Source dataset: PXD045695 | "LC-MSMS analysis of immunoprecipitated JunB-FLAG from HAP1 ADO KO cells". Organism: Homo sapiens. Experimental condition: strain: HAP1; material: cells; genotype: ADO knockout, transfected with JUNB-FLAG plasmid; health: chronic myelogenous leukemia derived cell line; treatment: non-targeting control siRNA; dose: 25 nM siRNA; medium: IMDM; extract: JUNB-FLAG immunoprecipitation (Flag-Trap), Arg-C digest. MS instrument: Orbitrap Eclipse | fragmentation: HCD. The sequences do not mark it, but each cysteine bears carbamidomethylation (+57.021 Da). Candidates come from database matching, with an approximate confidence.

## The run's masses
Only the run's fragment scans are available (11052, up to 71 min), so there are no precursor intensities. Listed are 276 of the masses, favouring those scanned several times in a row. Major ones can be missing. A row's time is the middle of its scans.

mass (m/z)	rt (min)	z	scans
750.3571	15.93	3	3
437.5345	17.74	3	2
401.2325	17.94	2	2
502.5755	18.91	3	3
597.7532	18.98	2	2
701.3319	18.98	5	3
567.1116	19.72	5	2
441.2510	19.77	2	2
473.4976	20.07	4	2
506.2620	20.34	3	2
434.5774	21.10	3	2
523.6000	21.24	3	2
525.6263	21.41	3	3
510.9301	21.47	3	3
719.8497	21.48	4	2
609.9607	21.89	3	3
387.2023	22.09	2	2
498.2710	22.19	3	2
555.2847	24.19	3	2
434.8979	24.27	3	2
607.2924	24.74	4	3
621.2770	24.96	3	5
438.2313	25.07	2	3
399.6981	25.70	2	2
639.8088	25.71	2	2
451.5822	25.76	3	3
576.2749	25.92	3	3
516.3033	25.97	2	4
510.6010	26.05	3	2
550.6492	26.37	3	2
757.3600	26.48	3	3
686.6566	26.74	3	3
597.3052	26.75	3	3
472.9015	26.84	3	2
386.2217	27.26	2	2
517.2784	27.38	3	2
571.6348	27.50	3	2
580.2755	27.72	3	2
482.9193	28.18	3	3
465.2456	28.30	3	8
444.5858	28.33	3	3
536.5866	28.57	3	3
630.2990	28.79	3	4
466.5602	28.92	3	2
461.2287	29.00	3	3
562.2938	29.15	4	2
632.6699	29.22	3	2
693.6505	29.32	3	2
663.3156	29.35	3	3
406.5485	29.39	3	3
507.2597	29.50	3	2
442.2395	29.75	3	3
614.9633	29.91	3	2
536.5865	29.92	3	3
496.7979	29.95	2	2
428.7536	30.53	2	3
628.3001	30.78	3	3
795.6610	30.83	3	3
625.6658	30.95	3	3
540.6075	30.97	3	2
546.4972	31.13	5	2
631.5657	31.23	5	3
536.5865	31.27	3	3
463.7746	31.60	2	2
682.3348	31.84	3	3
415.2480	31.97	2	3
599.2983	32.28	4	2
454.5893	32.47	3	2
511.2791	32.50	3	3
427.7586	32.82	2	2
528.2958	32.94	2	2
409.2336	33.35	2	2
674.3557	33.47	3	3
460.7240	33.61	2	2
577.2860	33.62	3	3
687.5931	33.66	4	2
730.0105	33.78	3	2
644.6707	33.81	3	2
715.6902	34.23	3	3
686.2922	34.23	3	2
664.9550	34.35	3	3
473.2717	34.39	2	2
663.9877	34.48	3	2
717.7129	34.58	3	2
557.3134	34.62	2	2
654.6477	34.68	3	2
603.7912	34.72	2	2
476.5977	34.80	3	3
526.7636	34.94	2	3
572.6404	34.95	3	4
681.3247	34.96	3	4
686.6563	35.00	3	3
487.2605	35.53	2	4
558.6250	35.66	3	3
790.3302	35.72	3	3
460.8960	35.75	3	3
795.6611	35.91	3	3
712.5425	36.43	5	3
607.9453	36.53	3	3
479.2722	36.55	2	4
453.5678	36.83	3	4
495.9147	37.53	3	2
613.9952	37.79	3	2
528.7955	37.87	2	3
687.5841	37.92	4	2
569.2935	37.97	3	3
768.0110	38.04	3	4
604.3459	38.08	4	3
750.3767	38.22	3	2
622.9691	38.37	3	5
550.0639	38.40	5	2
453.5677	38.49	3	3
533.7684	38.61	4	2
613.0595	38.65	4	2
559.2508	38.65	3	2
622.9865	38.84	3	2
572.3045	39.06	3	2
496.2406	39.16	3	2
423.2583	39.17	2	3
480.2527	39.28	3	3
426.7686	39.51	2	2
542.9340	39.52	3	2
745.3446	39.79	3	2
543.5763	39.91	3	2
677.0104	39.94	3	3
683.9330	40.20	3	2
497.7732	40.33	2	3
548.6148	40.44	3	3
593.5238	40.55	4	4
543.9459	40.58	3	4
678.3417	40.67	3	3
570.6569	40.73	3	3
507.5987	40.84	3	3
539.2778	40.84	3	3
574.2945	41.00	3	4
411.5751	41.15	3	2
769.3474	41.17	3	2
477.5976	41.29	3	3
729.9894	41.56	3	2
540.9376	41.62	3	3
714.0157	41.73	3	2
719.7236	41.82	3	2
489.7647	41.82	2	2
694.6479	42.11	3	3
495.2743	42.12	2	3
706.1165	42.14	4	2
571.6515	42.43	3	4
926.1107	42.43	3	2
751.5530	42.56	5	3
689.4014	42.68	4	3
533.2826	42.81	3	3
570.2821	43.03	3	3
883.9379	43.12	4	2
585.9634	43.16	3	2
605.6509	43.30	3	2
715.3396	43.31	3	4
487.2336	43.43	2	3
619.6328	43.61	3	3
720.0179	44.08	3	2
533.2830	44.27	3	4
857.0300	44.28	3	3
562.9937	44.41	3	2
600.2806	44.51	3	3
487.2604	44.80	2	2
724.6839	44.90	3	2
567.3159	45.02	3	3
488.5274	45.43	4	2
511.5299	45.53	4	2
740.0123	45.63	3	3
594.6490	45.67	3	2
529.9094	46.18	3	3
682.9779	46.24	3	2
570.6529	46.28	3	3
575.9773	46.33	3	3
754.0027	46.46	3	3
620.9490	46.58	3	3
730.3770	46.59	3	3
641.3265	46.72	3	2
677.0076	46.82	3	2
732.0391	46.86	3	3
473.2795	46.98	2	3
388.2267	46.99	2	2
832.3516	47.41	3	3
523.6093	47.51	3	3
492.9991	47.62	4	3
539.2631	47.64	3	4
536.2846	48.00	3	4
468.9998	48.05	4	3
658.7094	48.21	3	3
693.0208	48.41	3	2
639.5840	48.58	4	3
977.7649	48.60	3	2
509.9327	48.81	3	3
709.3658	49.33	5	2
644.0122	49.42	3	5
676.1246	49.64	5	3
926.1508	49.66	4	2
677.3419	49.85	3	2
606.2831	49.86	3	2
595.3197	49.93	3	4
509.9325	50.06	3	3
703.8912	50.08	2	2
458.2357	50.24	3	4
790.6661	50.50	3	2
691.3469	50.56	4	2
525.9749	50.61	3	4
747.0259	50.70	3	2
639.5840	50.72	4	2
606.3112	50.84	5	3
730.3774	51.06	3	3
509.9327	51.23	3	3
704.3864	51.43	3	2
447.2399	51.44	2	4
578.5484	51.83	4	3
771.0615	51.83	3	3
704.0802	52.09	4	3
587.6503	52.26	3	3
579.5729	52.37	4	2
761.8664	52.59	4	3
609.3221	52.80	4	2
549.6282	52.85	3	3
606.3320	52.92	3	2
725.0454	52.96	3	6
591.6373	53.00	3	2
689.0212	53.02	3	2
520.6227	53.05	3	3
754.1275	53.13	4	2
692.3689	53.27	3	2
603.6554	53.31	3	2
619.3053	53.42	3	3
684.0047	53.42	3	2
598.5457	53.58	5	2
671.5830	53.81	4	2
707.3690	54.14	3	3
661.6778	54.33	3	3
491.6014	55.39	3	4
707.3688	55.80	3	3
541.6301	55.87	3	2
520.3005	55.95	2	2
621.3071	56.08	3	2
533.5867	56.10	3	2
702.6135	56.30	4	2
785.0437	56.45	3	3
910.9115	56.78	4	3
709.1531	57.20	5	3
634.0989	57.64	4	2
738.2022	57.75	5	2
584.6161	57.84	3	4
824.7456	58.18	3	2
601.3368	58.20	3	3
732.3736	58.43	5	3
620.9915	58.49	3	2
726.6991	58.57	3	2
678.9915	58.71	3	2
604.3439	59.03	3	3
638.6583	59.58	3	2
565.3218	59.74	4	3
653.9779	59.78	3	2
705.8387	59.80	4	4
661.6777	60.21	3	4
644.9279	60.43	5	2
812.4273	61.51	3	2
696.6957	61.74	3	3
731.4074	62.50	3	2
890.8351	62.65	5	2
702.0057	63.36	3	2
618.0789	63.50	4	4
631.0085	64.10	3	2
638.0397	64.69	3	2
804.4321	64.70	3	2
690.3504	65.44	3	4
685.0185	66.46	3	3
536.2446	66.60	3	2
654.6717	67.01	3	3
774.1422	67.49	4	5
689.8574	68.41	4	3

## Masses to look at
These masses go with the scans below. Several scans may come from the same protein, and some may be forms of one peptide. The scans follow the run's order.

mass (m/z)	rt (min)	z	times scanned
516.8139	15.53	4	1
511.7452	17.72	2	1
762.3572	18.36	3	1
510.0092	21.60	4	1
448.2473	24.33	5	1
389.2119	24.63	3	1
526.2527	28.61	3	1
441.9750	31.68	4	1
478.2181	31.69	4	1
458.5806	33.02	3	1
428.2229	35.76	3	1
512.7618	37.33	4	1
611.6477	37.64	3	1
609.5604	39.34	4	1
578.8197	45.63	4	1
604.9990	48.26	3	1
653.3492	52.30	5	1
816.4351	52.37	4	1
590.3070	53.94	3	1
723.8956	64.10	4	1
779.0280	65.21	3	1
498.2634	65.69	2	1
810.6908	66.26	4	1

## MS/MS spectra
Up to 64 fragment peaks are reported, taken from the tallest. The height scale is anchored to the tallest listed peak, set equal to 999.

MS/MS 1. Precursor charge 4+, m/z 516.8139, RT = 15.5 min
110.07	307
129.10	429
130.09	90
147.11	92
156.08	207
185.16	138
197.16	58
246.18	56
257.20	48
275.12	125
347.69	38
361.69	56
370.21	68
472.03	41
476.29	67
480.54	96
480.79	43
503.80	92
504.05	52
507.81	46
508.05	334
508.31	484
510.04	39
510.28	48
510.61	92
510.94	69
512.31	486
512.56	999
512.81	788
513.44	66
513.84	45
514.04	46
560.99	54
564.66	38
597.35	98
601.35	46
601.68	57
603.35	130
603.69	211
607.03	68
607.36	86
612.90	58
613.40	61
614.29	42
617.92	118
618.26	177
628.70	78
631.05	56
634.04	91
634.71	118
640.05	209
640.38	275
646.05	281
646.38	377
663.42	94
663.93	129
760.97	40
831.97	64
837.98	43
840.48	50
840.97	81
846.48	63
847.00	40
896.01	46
Peak identities: -
Top candidate: unidentified

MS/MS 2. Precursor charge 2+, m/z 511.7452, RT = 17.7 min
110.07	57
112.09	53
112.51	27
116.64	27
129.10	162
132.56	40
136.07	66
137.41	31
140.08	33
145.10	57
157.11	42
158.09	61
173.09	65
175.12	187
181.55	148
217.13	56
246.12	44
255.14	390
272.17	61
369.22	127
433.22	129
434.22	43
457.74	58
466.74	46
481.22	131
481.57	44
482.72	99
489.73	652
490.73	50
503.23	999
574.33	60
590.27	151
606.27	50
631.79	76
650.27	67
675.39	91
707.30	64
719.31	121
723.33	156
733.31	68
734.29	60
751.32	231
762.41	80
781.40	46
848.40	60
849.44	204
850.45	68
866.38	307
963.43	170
Peak identities: 112.09 R-NH3 immonium, 157.11 y1-H2O, 158.09 y1-NH3, 175.12 y1, 255.14 y2-NH3, 272.17 y2, 433.22 b3, 503.23 precursor-NH3++, 590.27 y5, 650.27 b5, 719.31 y6, 723.33 a6, 733.31 b6-H2O, 734.29 b6-NH3, 751.32 b6, 866.38 y7
Top candidate: RFEGCTPR - 99%

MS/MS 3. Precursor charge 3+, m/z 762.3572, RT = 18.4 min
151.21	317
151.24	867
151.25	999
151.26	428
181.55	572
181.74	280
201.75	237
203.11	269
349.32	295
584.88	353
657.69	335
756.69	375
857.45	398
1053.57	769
Peak identities: 756.69 precursor-NH3+++, 857.45 y8, 1053.57 y10
Top candidate: HTSCSSAGNDSKPVQEAPSVAR - 60%

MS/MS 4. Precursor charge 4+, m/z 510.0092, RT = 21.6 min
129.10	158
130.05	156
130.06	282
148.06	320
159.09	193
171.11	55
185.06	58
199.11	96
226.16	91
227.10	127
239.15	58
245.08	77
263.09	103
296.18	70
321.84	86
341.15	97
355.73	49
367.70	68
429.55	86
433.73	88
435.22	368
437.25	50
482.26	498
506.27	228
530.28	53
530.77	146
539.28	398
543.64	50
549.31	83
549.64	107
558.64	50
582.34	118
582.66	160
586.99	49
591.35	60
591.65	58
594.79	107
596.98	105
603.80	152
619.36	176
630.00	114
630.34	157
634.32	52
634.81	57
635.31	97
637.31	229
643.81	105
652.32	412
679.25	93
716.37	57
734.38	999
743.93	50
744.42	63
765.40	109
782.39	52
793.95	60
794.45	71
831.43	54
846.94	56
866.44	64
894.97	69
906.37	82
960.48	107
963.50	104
Peak identities: 171.11 internal PT-CO, 199.11 internal PT, 227.10 internal PE, 239.15 b2-NH3, 321.84 y8+++, 341.15 internal PEN, 367.70 b6++, 433.73 y7++, 435.22 y11+++, 482.26 y8++, 506.27 b4, 530.77 y9-NH3++, 539.28 y9++, 594.79 y10-H2O++, 603.80 y10++, 619.36 b5, 637.31 y5, 643.81 y11-NH3++, 652.32 y11++, 716.37 b6-H2O, 734.38 b6, 765.40 y6, 866.44 y7, 960.48 b8, 963.50 y8
Top candidate: VRYSLDPENPTKSCKSR - 99%

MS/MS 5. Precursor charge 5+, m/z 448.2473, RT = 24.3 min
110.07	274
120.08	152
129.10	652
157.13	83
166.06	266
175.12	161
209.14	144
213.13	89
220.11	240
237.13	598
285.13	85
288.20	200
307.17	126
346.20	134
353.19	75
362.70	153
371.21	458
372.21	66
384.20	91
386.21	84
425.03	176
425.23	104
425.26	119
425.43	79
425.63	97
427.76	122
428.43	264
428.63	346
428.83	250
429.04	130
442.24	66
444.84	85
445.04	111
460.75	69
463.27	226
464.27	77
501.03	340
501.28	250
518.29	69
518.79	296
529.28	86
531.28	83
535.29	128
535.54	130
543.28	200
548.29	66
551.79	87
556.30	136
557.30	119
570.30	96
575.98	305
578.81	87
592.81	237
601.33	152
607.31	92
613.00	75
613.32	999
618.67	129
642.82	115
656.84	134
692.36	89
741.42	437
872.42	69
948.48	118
Peak identities: 110.07 H immonium, 120.08 F immonium, 175.12 y1, 209.14 a2, 213.13 y3++, 237.13 b2, 285.13 internal HF, 288.20 y2, 307.17 y5++, 362.70 y6-NH3++, 371.21 y6++, 384.20 b3, 425.26 y3, 427.76 y7++, 428.43 y18^5, 428.63 y18^5 M+1, 428.83 y18^5 M+2, 429.04 y18^5 M+3, 444.84 precursor-NH3^5, 445.04 precursor-NH3^5 M+1, 463.27 y8++, 518.79 y9-NH3++, 548.29 b9-H2O++, 556.30 y4, 557.30 b9++, 575.98 y15+++, 592.81 b10++, 613.32 y5, 618.67 y16+++, 656.84 b11++, 692.36 b12++, 741.42 y6
Top candidate: VHFKNTRETAQAIKGMHIR - 99%

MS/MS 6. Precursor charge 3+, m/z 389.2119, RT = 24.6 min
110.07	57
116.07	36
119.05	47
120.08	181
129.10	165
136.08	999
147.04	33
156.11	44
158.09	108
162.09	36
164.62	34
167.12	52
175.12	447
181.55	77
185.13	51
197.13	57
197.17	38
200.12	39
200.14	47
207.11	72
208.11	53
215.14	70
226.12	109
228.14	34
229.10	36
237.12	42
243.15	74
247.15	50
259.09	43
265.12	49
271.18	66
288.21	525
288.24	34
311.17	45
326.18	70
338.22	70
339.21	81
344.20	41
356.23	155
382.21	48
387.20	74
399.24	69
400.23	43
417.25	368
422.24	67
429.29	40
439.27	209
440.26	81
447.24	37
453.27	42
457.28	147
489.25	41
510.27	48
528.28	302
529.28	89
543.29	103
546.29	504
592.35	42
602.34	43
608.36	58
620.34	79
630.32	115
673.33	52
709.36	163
Peak identities: 136.08 Y immonium, 158.09 y1-NH3, 175.12 y1, 197.13 internal IT-H2O, 200.12 y3-H2O++, 200.14 internal NI-CO, 215.14 internal IT, 226.12 b2-NH3, 228.14 internal NI, 237.12 internal TY-CO, 243.15 b2, 259.09 internal EE, 265.12 internal TY, 271.18 y2-NH3, 288.21 y2, 338.22 b3-H2O, 339.21 b3-NH3, 356.23 b3, 399.24 y3-H2O, 417.25 y3, 429.29 a4, 439.27 b4-H2O, 457.28 b4, 510.27 y8-H2O++, 528.28 y4-H2O, 546.29 y4, 592.35 a5, 602.34 b5-H2O, 620.34 b5, 709.36 y5
Top candidate: KNITYEELR - 99%

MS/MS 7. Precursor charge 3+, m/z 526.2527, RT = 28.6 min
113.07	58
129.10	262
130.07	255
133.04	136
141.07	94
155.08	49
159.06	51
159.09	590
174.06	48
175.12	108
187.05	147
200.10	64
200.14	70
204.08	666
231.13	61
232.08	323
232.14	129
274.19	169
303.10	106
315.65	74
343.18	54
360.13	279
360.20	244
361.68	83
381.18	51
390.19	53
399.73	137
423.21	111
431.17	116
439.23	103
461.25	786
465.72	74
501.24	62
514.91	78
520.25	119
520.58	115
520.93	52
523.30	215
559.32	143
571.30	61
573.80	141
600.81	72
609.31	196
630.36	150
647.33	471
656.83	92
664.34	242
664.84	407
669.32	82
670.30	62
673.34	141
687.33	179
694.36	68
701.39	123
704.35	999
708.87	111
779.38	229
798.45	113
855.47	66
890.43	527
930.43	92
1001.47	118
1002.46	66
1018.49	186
Peak identities: 133.04 a1, 159.09 W immonium, 175.12 y1, 200.10 internal AQ, 200.14 internal AK, 204.08 a2, 231.13 y4++, 232.08 b2, 232.14 y2, 315.65 y5-NH3++, 343.18 y3-NH3, 360.13 b3, 360.20 y3, 431.17 b4, 461.25 y4, 465.72 b8++, 520.25 precursor-H2O+++, 520.58 precursor-NH3+++, 573.80 y9++, 600.81 y10-NH3++, 609.31 y10++, 647.33 y5, 664.34 y11-H2O++, 664.84 y11-NH3++, 669.32 b6-H2O, 670.30 b6-NH3, 673.34 y11++, 687.33 b6, 704.35 y6, 708.87 y12++, 890.43 y7, 930.43 b8, 1001.47 y8-NH3, 1018.49 y8
Top candidate: CAQAKQWGWTQGR - 99%
Likely also present: GRPGPEGAGPAAGLDVR (3+), giving 274.19 y2, 559.32 y5, 630.36 y6, 701.39 y7, 779.38 b9, 798.45 y8, 855.47 y9

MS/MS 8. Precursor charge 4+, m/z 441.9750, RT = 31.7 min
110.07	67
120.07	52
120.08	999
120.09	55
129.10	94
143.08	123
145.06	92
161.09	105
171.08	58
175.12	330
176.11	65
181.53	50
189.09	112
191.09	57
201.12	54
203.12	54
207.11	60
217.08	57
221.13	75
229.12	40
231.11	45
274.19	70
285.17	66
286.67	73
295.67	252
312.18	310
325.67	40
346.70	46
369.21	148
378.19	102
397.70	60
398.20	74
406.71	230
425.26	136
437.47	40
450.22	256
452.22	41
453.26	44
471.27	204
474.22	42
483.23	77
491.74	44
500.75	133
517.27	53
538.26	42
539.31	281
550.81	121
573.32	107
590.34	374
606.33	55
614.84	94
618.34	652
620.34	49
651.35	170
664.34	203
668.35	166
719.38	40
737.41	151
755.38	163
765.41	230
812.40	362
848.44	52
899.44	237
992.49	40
Peak identities: 110.07 H immonium, 120.08 F immonium, 145.06 internal SG, 161.09 internal TS-CO, 171.08 internal TS-H2O, 175.12 y1, 189.09 internal TS, 217.08 internal SE, 285.17 b3, 312.18 y2, 325.67 y5-H2O++, 378.19 y6++, 397.70 y7-H2O++, 406.71 y7++, 425.26 y3, 437.47 precursor-H2O++++, 450.22 y8++, 453.26 b5-H2O, 471.27 b5, 491.74 y9-H2O++, 500.75 y9++, 539.31 y4, 590.34 a6, 618.34 b6, 668.35 y5, 737.41 a7, 755.38 y6, 765.41 b7, 812.40 y7, 848.44 b8-H2O, 899.44 y8, 992.49 b10-H2O
Top candidate: AGRVSFFTSGSENLHR - 99%

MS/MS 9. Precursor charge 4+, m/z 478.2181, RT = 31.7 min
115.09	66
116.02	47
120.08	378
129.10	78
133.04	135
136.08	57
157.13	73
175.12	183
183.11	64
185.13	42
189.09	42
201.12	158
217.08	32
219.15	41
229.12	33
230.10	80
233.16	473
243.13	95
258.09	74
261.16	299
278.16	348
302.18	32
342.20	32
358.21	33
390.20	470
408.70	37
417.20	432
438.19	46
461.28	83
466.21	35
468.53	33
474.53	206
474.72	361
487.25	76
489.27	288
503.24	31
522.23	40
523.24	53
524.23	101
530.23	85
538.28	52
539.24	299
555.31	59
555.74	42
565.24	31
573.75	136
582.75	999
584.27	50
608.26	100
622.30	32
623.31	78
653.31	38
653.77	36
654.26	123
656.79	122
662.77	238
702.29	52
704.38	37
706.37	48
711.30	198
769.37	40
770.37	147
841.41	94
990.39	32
Peak identities: 120.08 F immonium, 133.04 C(cam) immonium, 136.08 Y immonium, 175.12 y1, 189.09 internal SE-CO, 201.12 internal EV-CO, 217.08 internal SE, 229.12 internal EV, 230.10 internal PC-CO, 233.16 a2, 243.13 internal IE, 258.09 internal PC, 261.16 b2, 278.16 y4++, 342.20 internal IEV, 390.20 b3, 417.20 y6++, 461.28 a4, 466.21 y7-NH3++, 474.53 y11+++, 474.72 y7++, 489.27 b4, 530.23 y8-H2O++, 538.28 y4-NH3, 539.24 y8++, 555.31 y4, 573.75 y9-H2O++, 582.75 y9++, 653.31 y5-NH3, 653.77 y10-H2O++, 654.26 y10-NH3++, 662.77 y10++, 702.29 y11-H2O++, 711.30 y11++
Top candidate: FIEVPCSEDYDSHRR - 99%

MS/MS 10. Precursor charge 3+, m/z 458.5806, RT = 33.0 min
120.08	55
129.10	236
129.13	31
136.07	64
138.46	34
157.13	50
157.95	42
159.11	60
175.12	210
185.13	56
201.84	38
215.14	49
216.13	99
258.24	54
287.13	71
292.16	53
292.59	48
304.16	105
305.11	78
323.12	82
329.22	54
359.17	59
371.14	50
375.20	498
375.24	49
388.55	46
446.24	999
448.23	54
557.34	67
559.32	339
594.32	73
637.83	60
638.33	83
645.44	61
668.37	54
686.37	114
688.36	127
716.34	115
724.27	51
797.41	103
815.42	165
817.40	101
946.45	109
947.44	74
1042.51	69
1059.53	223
Peak identities: 157.13 internal LA-CO, 159.11 a2, 175.12 y1, 185.13 internal LA, 216.13 internal SK, 287.13 y2-NH3, 304.16 y2, 329.22 internal SKL, 375.20 y3, 446.24 y4, 557.34 b5, 559.32 y5, 594.32 y10++, 637.83 y11++, 638.33 y11++ M+1, 668.37 b6-H2O, 686.37 b6, 688.36 y6, 797.41 b7-H2O, 815.42 b7, 817.40 y7, 946.45 y8, 1042.51 y9-NH3, 1059.53 y9
Top candidate: VSKLEEELAAER - 99%

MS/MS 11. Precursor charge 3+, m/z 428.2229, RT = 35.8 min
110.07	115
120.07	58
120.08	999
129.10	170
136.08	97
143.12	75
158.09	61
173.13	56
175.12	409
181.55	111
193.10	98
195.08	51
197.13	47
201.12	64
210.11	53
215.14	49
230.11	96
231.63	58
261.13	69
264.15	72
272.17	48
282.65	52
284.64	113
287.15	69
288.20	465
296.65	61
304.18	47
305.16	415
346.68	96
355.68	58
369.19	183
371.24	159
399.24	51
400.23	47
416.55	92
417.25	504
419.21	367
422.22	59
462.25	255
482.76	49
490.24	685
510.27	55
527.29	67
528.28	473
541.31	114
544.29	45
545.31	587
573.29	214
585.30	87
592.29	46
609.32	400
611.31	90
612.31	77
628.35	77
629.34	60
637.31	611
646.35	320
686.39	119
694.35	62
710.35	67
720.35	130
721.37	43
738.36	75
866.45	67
Peak identities: 120.08 F immonium, 158.09 y1-NH3, 175.12 y1, 210.11 b3++, 230.11 internal TQ, 264.15 y4-H2O++, 287.15 b2-NH3, 288.20 y2, 304.18 b2, 399.24 y3-H2O, 417.25 y3, 419.21 b3, 422.22 precursor-H2O+++, 462.25 a4, 490.24 b4, 527.29 y4-H2O, 528.28 y4-NH3, 545.31 y4, 609.32 a5, 628.35 y5-H2O, 637.31 b5, 646.35 y5, 720.35 b6-H2O, 738.36 b6
Top candidate: FRDAFTQELR - 99%

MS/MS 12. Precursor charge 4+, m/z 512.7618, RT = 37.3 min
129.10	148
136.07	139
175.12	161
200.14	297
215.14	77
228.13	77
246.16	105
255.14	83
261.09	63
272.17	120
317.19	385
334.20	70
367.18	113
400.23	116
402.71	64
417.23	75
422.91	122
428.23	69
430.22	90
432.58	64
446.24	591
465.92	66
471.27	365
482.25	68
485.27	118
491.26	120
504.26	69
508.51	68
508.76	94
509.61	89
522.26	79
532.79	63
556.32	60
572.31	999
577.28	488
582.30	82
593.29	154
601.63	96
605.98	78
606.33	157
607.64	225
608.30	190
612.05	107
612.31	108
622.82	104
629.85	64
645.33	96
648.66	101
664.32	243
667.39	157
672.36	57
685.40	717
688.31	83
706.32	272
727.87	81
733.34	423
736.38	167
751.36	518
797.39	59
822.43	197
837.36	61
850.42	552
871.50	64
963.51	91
Peak identities: 175.12 y1, 200.14 a2, 228.13 b2, 246.16 y2, 317.19 y3, 428.23 y4-H2O, 446.24 y4, 485.27 b4, 491.26 b12+++, 508.51 precursor-NH3++++, 508.76 precursor-NH3++++ M+1, 577.28 y5, 601.63 b15+++, 607.64 y15+++, 645.33 y16+++, 688.31 y6-H2O, 706.32 y6, 727.87 b12-NH3++, 736.38 b12++, 837.36 y7
Top candidate: NIKEAREKLEMEMEAAR - 99%
Likely also present: RCLYASVLTAQPR (3+), giving 272.17 y2, 400.23 y3, 430.22 b3, 471.27 y4, 572.31 y5, 593.29 b4, 664.32 b5, 685.40 y6, 751.36 b6, 850.42 b7, 871.50 y8, 963.51 b8

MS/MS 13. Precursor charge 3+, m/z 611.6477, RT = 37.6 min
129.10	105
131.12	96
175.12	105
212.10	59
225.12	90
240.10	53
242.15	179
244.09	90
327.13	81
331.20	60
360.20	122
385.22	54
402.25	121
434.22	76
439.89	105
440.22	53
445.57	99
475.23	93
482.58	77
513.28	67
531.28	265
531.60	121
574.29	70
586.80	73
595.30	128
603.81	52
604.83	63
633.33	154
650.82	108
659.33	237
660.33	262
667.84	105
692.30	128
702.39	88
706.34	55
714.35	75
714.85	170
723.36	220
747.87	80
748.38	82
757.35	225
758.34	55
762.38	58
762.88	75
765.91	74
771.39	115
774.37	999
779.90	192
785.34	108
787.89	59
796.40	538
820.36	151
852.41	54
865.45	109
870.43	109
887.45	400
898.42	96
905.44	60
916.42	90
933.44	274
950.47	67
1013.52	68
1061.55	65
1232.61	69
Peak identities: 175.12 y1, 225.12 b2-NH3, 242.15 b2, 327.13 internal PND, 360.20 y3, 475.23 y4, 574.29 y5, 604.83 y10++, 633.33 y11++, 702.39 y6, 747.87 y13++, 796.40 y14++, 865.45 y7, 950.47 b9-H2O
Top candidate: IQPNDGPVFYKVDGQR - 99%
Likely also present: QRYEDQLKQQQLLNEENLR (4+), giving 402.25 y3, 660.33 y5, 692.30 b5, 774.37 y6, 820.36 b6, 887.45 y7, 933.44 b7

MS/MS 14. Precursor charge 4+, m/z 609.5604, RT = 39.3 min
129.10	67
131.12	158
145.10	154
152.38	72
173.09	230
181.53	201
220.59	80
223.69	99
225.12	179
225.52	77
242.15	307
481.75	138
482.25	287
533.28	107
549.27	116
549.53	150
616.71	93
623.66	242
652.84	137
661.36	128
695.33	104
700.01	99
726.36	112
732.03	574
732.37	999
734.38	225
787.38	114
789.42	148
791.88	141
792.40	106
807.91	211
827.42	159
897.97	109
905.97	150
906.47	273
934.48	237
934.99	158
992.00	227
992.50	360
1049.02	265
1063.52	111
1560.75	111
Relative to scan 13, the neutral mass is about 602.29 Da heavier. Recurring here: that scan's b2. Moved by the same mass, divided by the ion's charge: that scan's y10++ to 905.97 (y15++ here), y11++ to 934.48 (y16++ here), y13++ to 1049.02 (y18++ here).
Peak identities: 225.12 b2-NH3, 242.15 b2, 481.75 y8++, 549.27 y19++++, 549.53 y19++++ M+1, 652.84 y11++, 732.03 y19+++, 732.37 y19+++ M+1, 734.38 y12++, 807.91 y13++, 905.97 y15++, 906.47 y15++ M+1, 934.48 y16++, 992.00 y17++, 992.50 y17++ M+1, 1049.02 y18++
Top candidate: IQPNDGPVFYKVDGQRFGQNR - 90%

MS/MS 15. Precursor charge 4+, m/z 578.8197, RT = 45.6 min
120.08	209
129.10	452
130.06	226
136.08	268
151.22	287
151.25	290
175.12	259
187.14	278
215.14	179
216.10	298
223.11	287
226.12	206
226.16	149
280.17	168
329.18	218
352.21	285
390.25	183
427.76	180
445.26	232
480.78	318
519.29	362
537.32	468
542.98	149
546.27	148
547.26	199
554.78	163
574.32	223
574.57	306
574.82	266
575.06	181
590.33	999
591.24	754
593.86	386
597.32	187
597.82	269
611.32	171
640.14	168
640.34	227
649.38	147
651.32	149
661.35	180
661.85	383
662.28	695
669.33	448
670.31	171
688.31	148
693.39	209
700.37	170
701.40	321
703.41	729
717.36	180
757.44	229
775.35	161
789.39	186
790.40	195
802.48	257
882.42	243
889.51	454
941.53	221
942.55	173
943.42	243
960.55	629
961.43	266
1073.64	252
Peak identities: 175.12 y1, 216.10 a2, 226.12 internal PQ, 329.18 internal SQL, 352.21 y6++, 390.25 y3, 445.26 y8++, 480.78 y9++, 519.29 y4, 537.32 y10++, 542.98 y15+++, 554.78 b11-H2O++, 574.32 precursor-H2O++++, 574.57 precursor-NH3++++, 574.82 precursor-NH3++++ M+1, 590.33 y5, 593.86 y11++, 611.32 b6-H2O, 649.38 y12-NH3++, 669.33 b7-NH3, 701.40 y13++, 703.41 y6, 802.48 y7, 889.51 y8, 942.55 y9-H2O, 960.55 y9, 1073.64 y10
Top candidate: QDVKSAGPQSQLLASVIAEKSR - 99%

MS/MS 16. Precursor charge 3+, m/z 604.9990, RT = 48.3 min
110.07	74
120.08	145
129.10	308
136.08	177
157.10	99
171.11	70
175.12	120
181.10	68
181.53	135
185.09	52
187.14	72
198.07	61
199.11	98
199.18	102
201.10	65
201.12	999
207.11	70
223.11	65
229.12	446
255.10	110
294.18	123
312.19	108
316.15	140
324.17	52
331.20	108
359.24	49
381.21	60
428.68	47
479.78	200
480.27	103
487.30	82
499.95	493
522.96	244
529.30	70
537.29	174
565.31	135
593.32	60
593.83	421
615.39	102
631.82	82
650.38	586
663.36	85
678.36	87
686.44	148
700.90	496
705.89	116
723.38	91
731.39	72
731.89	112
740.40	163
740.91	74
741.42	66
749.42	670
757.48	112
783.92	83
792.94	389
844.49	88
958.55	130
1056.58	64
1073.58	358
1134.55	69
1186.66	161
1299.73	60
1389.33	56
Peak identities: 157.10 internal SP-CO, 171.11 internal PT-CO, 175.12 y1, 181.10 internal PT-H2O, 185.09 internal SP, 199.11 internal PT, 201.12 a2, 229.12 b2, 294.18 internal PTL-H2O, 312.19 internal PTL, 316.15 b3, 359.24 y3, 479.78 y9++, 487.30 y4, 499.95 y14+++, 537.29 y10++, 593.83 y11++, 615.39 y5, 650.38 y12++, 686.44 y6, 700.90 y13++, 740.91 y14-NH3++, 749.42 y14++, 757.48 y7, 792.94 y15++, 958.55 y9, 1073.58 y10, 1186.66 y11, 1299.73 y12
Top candidate: DLSPTLIDNSAAKQLAR - 99%

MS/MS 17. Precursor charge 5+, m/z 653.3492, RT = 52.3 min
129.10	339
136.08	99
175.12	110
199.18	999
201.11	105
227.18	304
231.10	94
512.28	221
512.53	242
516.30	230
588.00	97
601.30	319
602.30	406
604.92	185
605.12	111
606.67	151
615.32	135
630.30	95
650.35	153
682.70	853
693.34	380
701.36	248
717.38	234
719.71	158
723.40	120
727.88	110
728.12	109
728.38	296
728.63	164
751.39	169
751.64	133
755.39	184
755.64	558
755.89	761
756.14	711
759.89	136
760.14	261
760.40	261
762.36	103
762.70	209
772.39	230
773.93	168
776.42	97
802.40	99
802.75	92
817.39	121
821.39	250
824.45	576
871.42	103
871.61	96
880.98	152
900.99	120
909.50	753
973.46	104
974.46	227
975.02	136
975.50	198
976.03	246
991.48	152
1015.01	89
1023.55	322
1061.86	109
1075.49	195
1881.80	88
Peak identities: 175.12 y1, 199.18 a2, 227.18 b2, 606.67 y16+++, 650.35 y17+++, 682.70 y18+++, 693.34 y6, 717.38 y12++, 773.93 y13++, 802.40 y21+++, 821.39 y7, 824.45 y14++, 880.98 y15++, 900.99 y16-NH3++, 909.50 y16++, 975.02 y17++, 1023.55 y18++
Top candidate: LIQFEKVTEEPMGITLKLNEKQSCTVAR - 90%

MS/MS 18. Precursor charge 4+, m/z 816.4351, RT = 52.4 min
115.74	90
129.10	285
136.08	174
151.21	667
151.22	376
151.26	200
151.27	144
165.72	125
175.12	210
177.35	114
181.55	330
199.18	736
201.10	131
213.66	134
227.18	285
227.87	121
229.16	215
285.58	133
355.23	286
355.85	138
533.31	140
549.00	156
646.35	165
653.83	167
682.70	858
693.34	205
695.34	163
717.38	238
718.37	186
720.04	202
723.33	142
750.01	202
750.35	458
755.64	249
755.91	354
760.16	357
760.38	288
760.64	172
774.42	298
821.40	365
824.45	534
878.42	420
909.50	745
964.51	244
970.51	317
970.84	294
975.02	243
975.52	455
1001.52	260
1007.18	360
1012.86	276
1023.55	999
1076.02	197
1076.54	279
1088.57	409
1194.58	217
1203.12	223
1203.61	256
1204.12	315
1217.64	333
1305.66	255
Same neutral mass as scan 17, in a different charge state and at about the same time. Recurring here: scan 17's y6, y7, y12++, y14++, y16++, y17++, y18++ and y18+++.
Peak identities: 175.12 y1, 199.18 a2, 227.18 b2, 355.23 b3, 682.70 y18+++, 693.34 y6, 717.38 y12++, 821.40 y7, 824.45 y14++, 909.50 y16++, 975.02 y17++, 975.52 y17++ M+1, 1012.86 y26+++, 1023.55 y18++, 1203.12 y21++, 1217.64 b10, 1305.66 y11
Top candidate: LIQFEKVTEEPMGITLKLNEKQSCTVAR - 90%

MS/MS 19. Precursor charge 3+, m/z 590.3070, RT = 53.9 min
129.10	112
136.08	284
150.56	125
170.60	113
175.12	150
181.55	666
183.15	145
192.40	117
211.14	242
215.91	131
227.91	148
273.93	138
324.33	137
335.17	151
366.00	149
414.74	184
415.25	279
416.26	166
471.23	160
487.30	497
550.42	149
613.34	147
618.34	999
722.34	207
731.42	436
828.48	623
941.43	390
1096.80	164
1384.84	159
Peak identities: 136.08 Y immonium, 175.12 y1, 183.15 internal PL-CO, 211.14 internal PL, 414.74 y7++, 416.26 y3, 471.23 b8++, 487.30 y4, 618.34 y5, 731.42 y6, 828.48 y7, 941.43 b8
Top candidate: YGKYNISDPLMALQR - 90%

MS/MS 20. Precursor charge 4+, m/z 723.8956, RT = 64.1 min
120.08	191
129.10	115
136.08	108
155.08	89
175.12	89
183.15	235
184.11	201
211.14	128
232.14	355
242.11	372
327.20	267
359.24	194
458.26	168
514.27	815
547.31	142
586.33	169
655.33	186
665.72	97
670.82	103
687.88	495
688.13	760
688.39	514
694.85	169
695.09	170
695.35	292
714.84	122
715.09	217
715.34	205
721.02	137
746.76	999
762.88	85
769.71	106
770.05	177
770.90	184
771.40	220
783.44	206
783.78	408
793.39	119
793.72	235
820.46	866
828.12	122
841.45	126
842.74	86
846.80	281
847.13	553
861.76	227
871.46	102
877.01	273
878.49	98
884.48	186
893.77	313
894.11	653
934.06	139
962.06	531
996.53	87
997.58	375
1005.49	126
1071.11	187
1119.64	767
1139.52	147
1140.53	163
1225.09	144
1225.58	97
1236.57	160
Peak identities: 120.08 F immonium, 175.12 y1, 242.11 b3, 359.24 y3, 547.31 y14+++, 687.88 y25++++, 688.13 y25++++ M+1, 688.39 y25++++ M+2, 746.76 y20+++, 820.46 y14++, 846.80 y23+++, 847.13 y23+++ M+1, 877.01 y15++, 884.48 y24+++, 962.06 y17++, 997.58 y18++, 1071.11 y19++, 1119.64 y20++
Top candidate: SGPLGDQPFAGLLPKNLSREELVDALR - 90%

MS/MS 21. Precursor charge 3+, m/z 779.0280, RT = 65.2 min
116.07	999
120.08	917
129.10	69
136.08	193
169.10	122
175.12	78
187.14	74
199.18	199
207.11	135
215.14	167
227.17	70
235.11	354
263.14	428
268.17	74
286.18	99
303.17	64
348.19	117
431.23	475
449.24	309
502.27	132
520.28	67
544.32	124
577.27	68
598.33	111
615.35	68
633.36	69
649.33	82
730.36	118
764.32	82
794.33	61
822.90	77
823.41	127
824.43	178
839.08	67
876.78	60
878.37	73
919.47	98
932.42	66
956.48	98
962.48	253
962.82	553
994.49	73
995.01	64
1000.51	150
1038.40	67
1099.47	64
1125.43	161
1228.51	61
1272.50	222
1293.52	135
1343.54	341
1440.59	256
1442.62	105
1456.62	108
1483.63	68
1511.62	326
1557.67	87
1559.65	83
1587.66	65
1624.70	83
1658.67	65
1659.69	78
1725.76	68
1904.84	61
Peak identities: 116.07 y1, 120.08 F immonium, 136.08 Y immonium, 169.10 internal PA, 187.14 internal IT-CO, 207.11 a2, 215.14 internal IT, 235.11 b2, 263.14 y2, 268.17 internal AIT-H2O, 286.18 internal AIT, 348.19 b3, 431.23 y4, 449.24 b4, 544.32 b5-H2O, 615.35 b6-H2O, 633.36 b6, 878.37 y16-H2O++
Top candidate: YAITIAFSCNPDHGIEDPAFP - 90%

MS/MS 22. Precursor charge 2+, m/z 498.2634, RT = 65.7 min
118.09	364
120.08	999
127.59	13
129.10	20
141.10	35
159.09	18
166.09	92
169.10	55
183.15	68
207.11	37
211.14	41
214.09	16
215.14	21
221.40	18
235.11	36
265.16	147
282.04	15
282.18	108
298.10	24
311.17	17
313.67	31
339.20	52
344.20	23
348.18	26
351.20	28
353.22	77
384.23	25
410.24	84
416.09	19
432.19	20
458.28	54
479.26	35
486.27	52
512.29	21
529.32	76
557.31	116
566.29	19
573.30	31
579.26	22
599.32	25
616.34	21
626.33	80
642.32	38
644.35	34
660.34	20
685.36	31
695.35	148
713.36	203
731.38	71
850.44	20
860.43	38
Peak identities: 118.09 y1, 120.08 F immonium, 141.10 a2, 169.10 b2, 183.15 internal PI-CO, 207.11 internal FS-CO, 211.14 internal PI, 235.11 internal FS, 265.16 y2, 282.18 b3, 339.20 internal PIAG, 353.22 b4, 410.24 b5, 486.27 internal PIAGF, 529.32 a6, 557.31 b6, 616.34 a7, 626.33 b7-H2O, 644.35 b7, 713.36 b8-H2O, 731.38 b8, 860.43 b9-H2O
Top candidate: APIAGFSSFV - 99%

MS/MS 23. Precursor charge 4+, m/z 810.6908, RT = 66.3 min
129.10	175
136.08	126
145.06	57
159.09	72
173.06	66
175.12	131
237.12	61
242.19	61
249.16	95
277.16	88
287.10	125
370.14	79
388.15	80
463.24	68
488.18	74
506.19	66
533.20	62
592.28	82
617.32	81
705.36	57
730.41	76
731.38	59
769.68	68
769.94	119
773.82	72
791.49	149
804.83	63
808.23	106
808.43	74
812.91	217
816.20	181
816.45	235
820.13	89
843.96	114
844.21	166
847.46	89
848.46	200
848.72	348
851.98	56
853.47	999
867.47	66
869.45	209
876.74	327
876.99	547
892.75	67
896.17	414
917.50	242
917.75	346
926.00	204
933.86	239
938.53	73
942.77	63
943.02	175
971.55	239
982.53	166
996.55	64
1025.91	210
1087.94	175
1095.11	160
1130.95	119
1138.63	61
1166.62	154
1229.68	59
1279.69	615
Peak identities: -
Top candidate: no peptide assigned

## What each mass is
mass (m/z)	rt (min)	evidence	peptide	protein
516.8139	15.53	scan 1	unlabelled	-
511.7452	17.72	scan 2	RFEGCTPR	OGFOD3
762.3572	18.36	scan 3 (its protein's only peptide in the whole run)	HTSCSSAGNDSKPVQEAPSVAR (uncertain)	STIM2, if the peptide is right (rests on one peptide)
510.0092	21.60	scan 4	VRYSLDPENPTKSCKSR	RPL17
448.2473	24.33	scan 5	VHFKNTRETAQAIKGMHIR	RPL17
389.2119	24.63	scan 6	KNITYEELR	OCIAD1
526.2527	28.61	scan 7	CAQAKQWGWTQGR	RPL17
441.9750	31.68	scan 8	AGRVSFFTSGSENLHR	OGFOD3
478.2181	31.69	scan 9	FIEVPCSEDYDSHRR	OGFOD3
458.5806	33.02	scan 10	VSKLEEELAAER	CTTNBP2NL
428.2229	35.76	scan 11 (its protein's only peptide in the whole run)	FRDAFTQELR	NCBP2AS2 (rests on one peptide)
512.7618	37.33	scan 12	NIKEAREKLEMEMEAAR	NONO
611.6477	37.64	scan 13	IQPNDGPVFYKVDGQR	CNRIP1
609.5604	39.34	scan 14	IQPNDGPVFYKVDGQRFGQNR	CNRIP1
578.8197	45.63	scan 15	QDVKSAGPQSQLLASVIAEKSR	ADD2
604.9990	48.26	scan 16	DLSPTLIDNSAAKQLAR	CTTNBP2NL
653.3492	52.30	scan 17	LIQFEKVTEEPMGITLKLNEKQSCTVAR	MPP1
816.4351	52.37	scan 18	LIQFEKVTEEPMGITLKLNEKQSCTVAR	MPP1
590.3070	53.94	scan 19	YGKYNISDPLMALQR	CTTNBP2NL
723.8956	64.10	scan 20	SGPLGDQPFAGLLPKNLSREELVDALR	RPUSD3
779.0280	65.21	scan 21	YAITIAFSCNPDHGIEDPAFP	OGFOD3
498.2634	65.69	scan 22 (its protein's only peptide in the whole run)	APIAGFSSFV	SDK2 (rests on one peptide)
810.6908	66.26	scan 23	unlabelled	-

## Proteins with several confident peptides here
- Scans 2, 8, 9 and 21: 4 peptides of 2-oxoglutarate and iron-dependent oxygenase domain-containing protein 3 (OGFOD3, Q6PK18). These scans cover residues 85-106, 274-289 and 299-319 of its 319 residues.
- Scans 4, 5 and 7: 3 peptides of Large ribosomal subunit protein uL22 (RPL17, P18621). These scans cover residues 2-18, 24-42 and 70-82 of its 184 residues.
- Scans 10, 16 and 19: 3 peptides of CTTNBP2 N-terminal-like protein (CTTNBP2NL, Q9P2B4). These scans cover residues 45-59, 214-225 and 486-502 of its 639 residues.
- Scans 13 and 14: 2 peptides of CB1 cannabinoid receptor-interacting protein 1 (CNRIP1, Q96F85). These scans cover residues 16-36 of its 164 residues.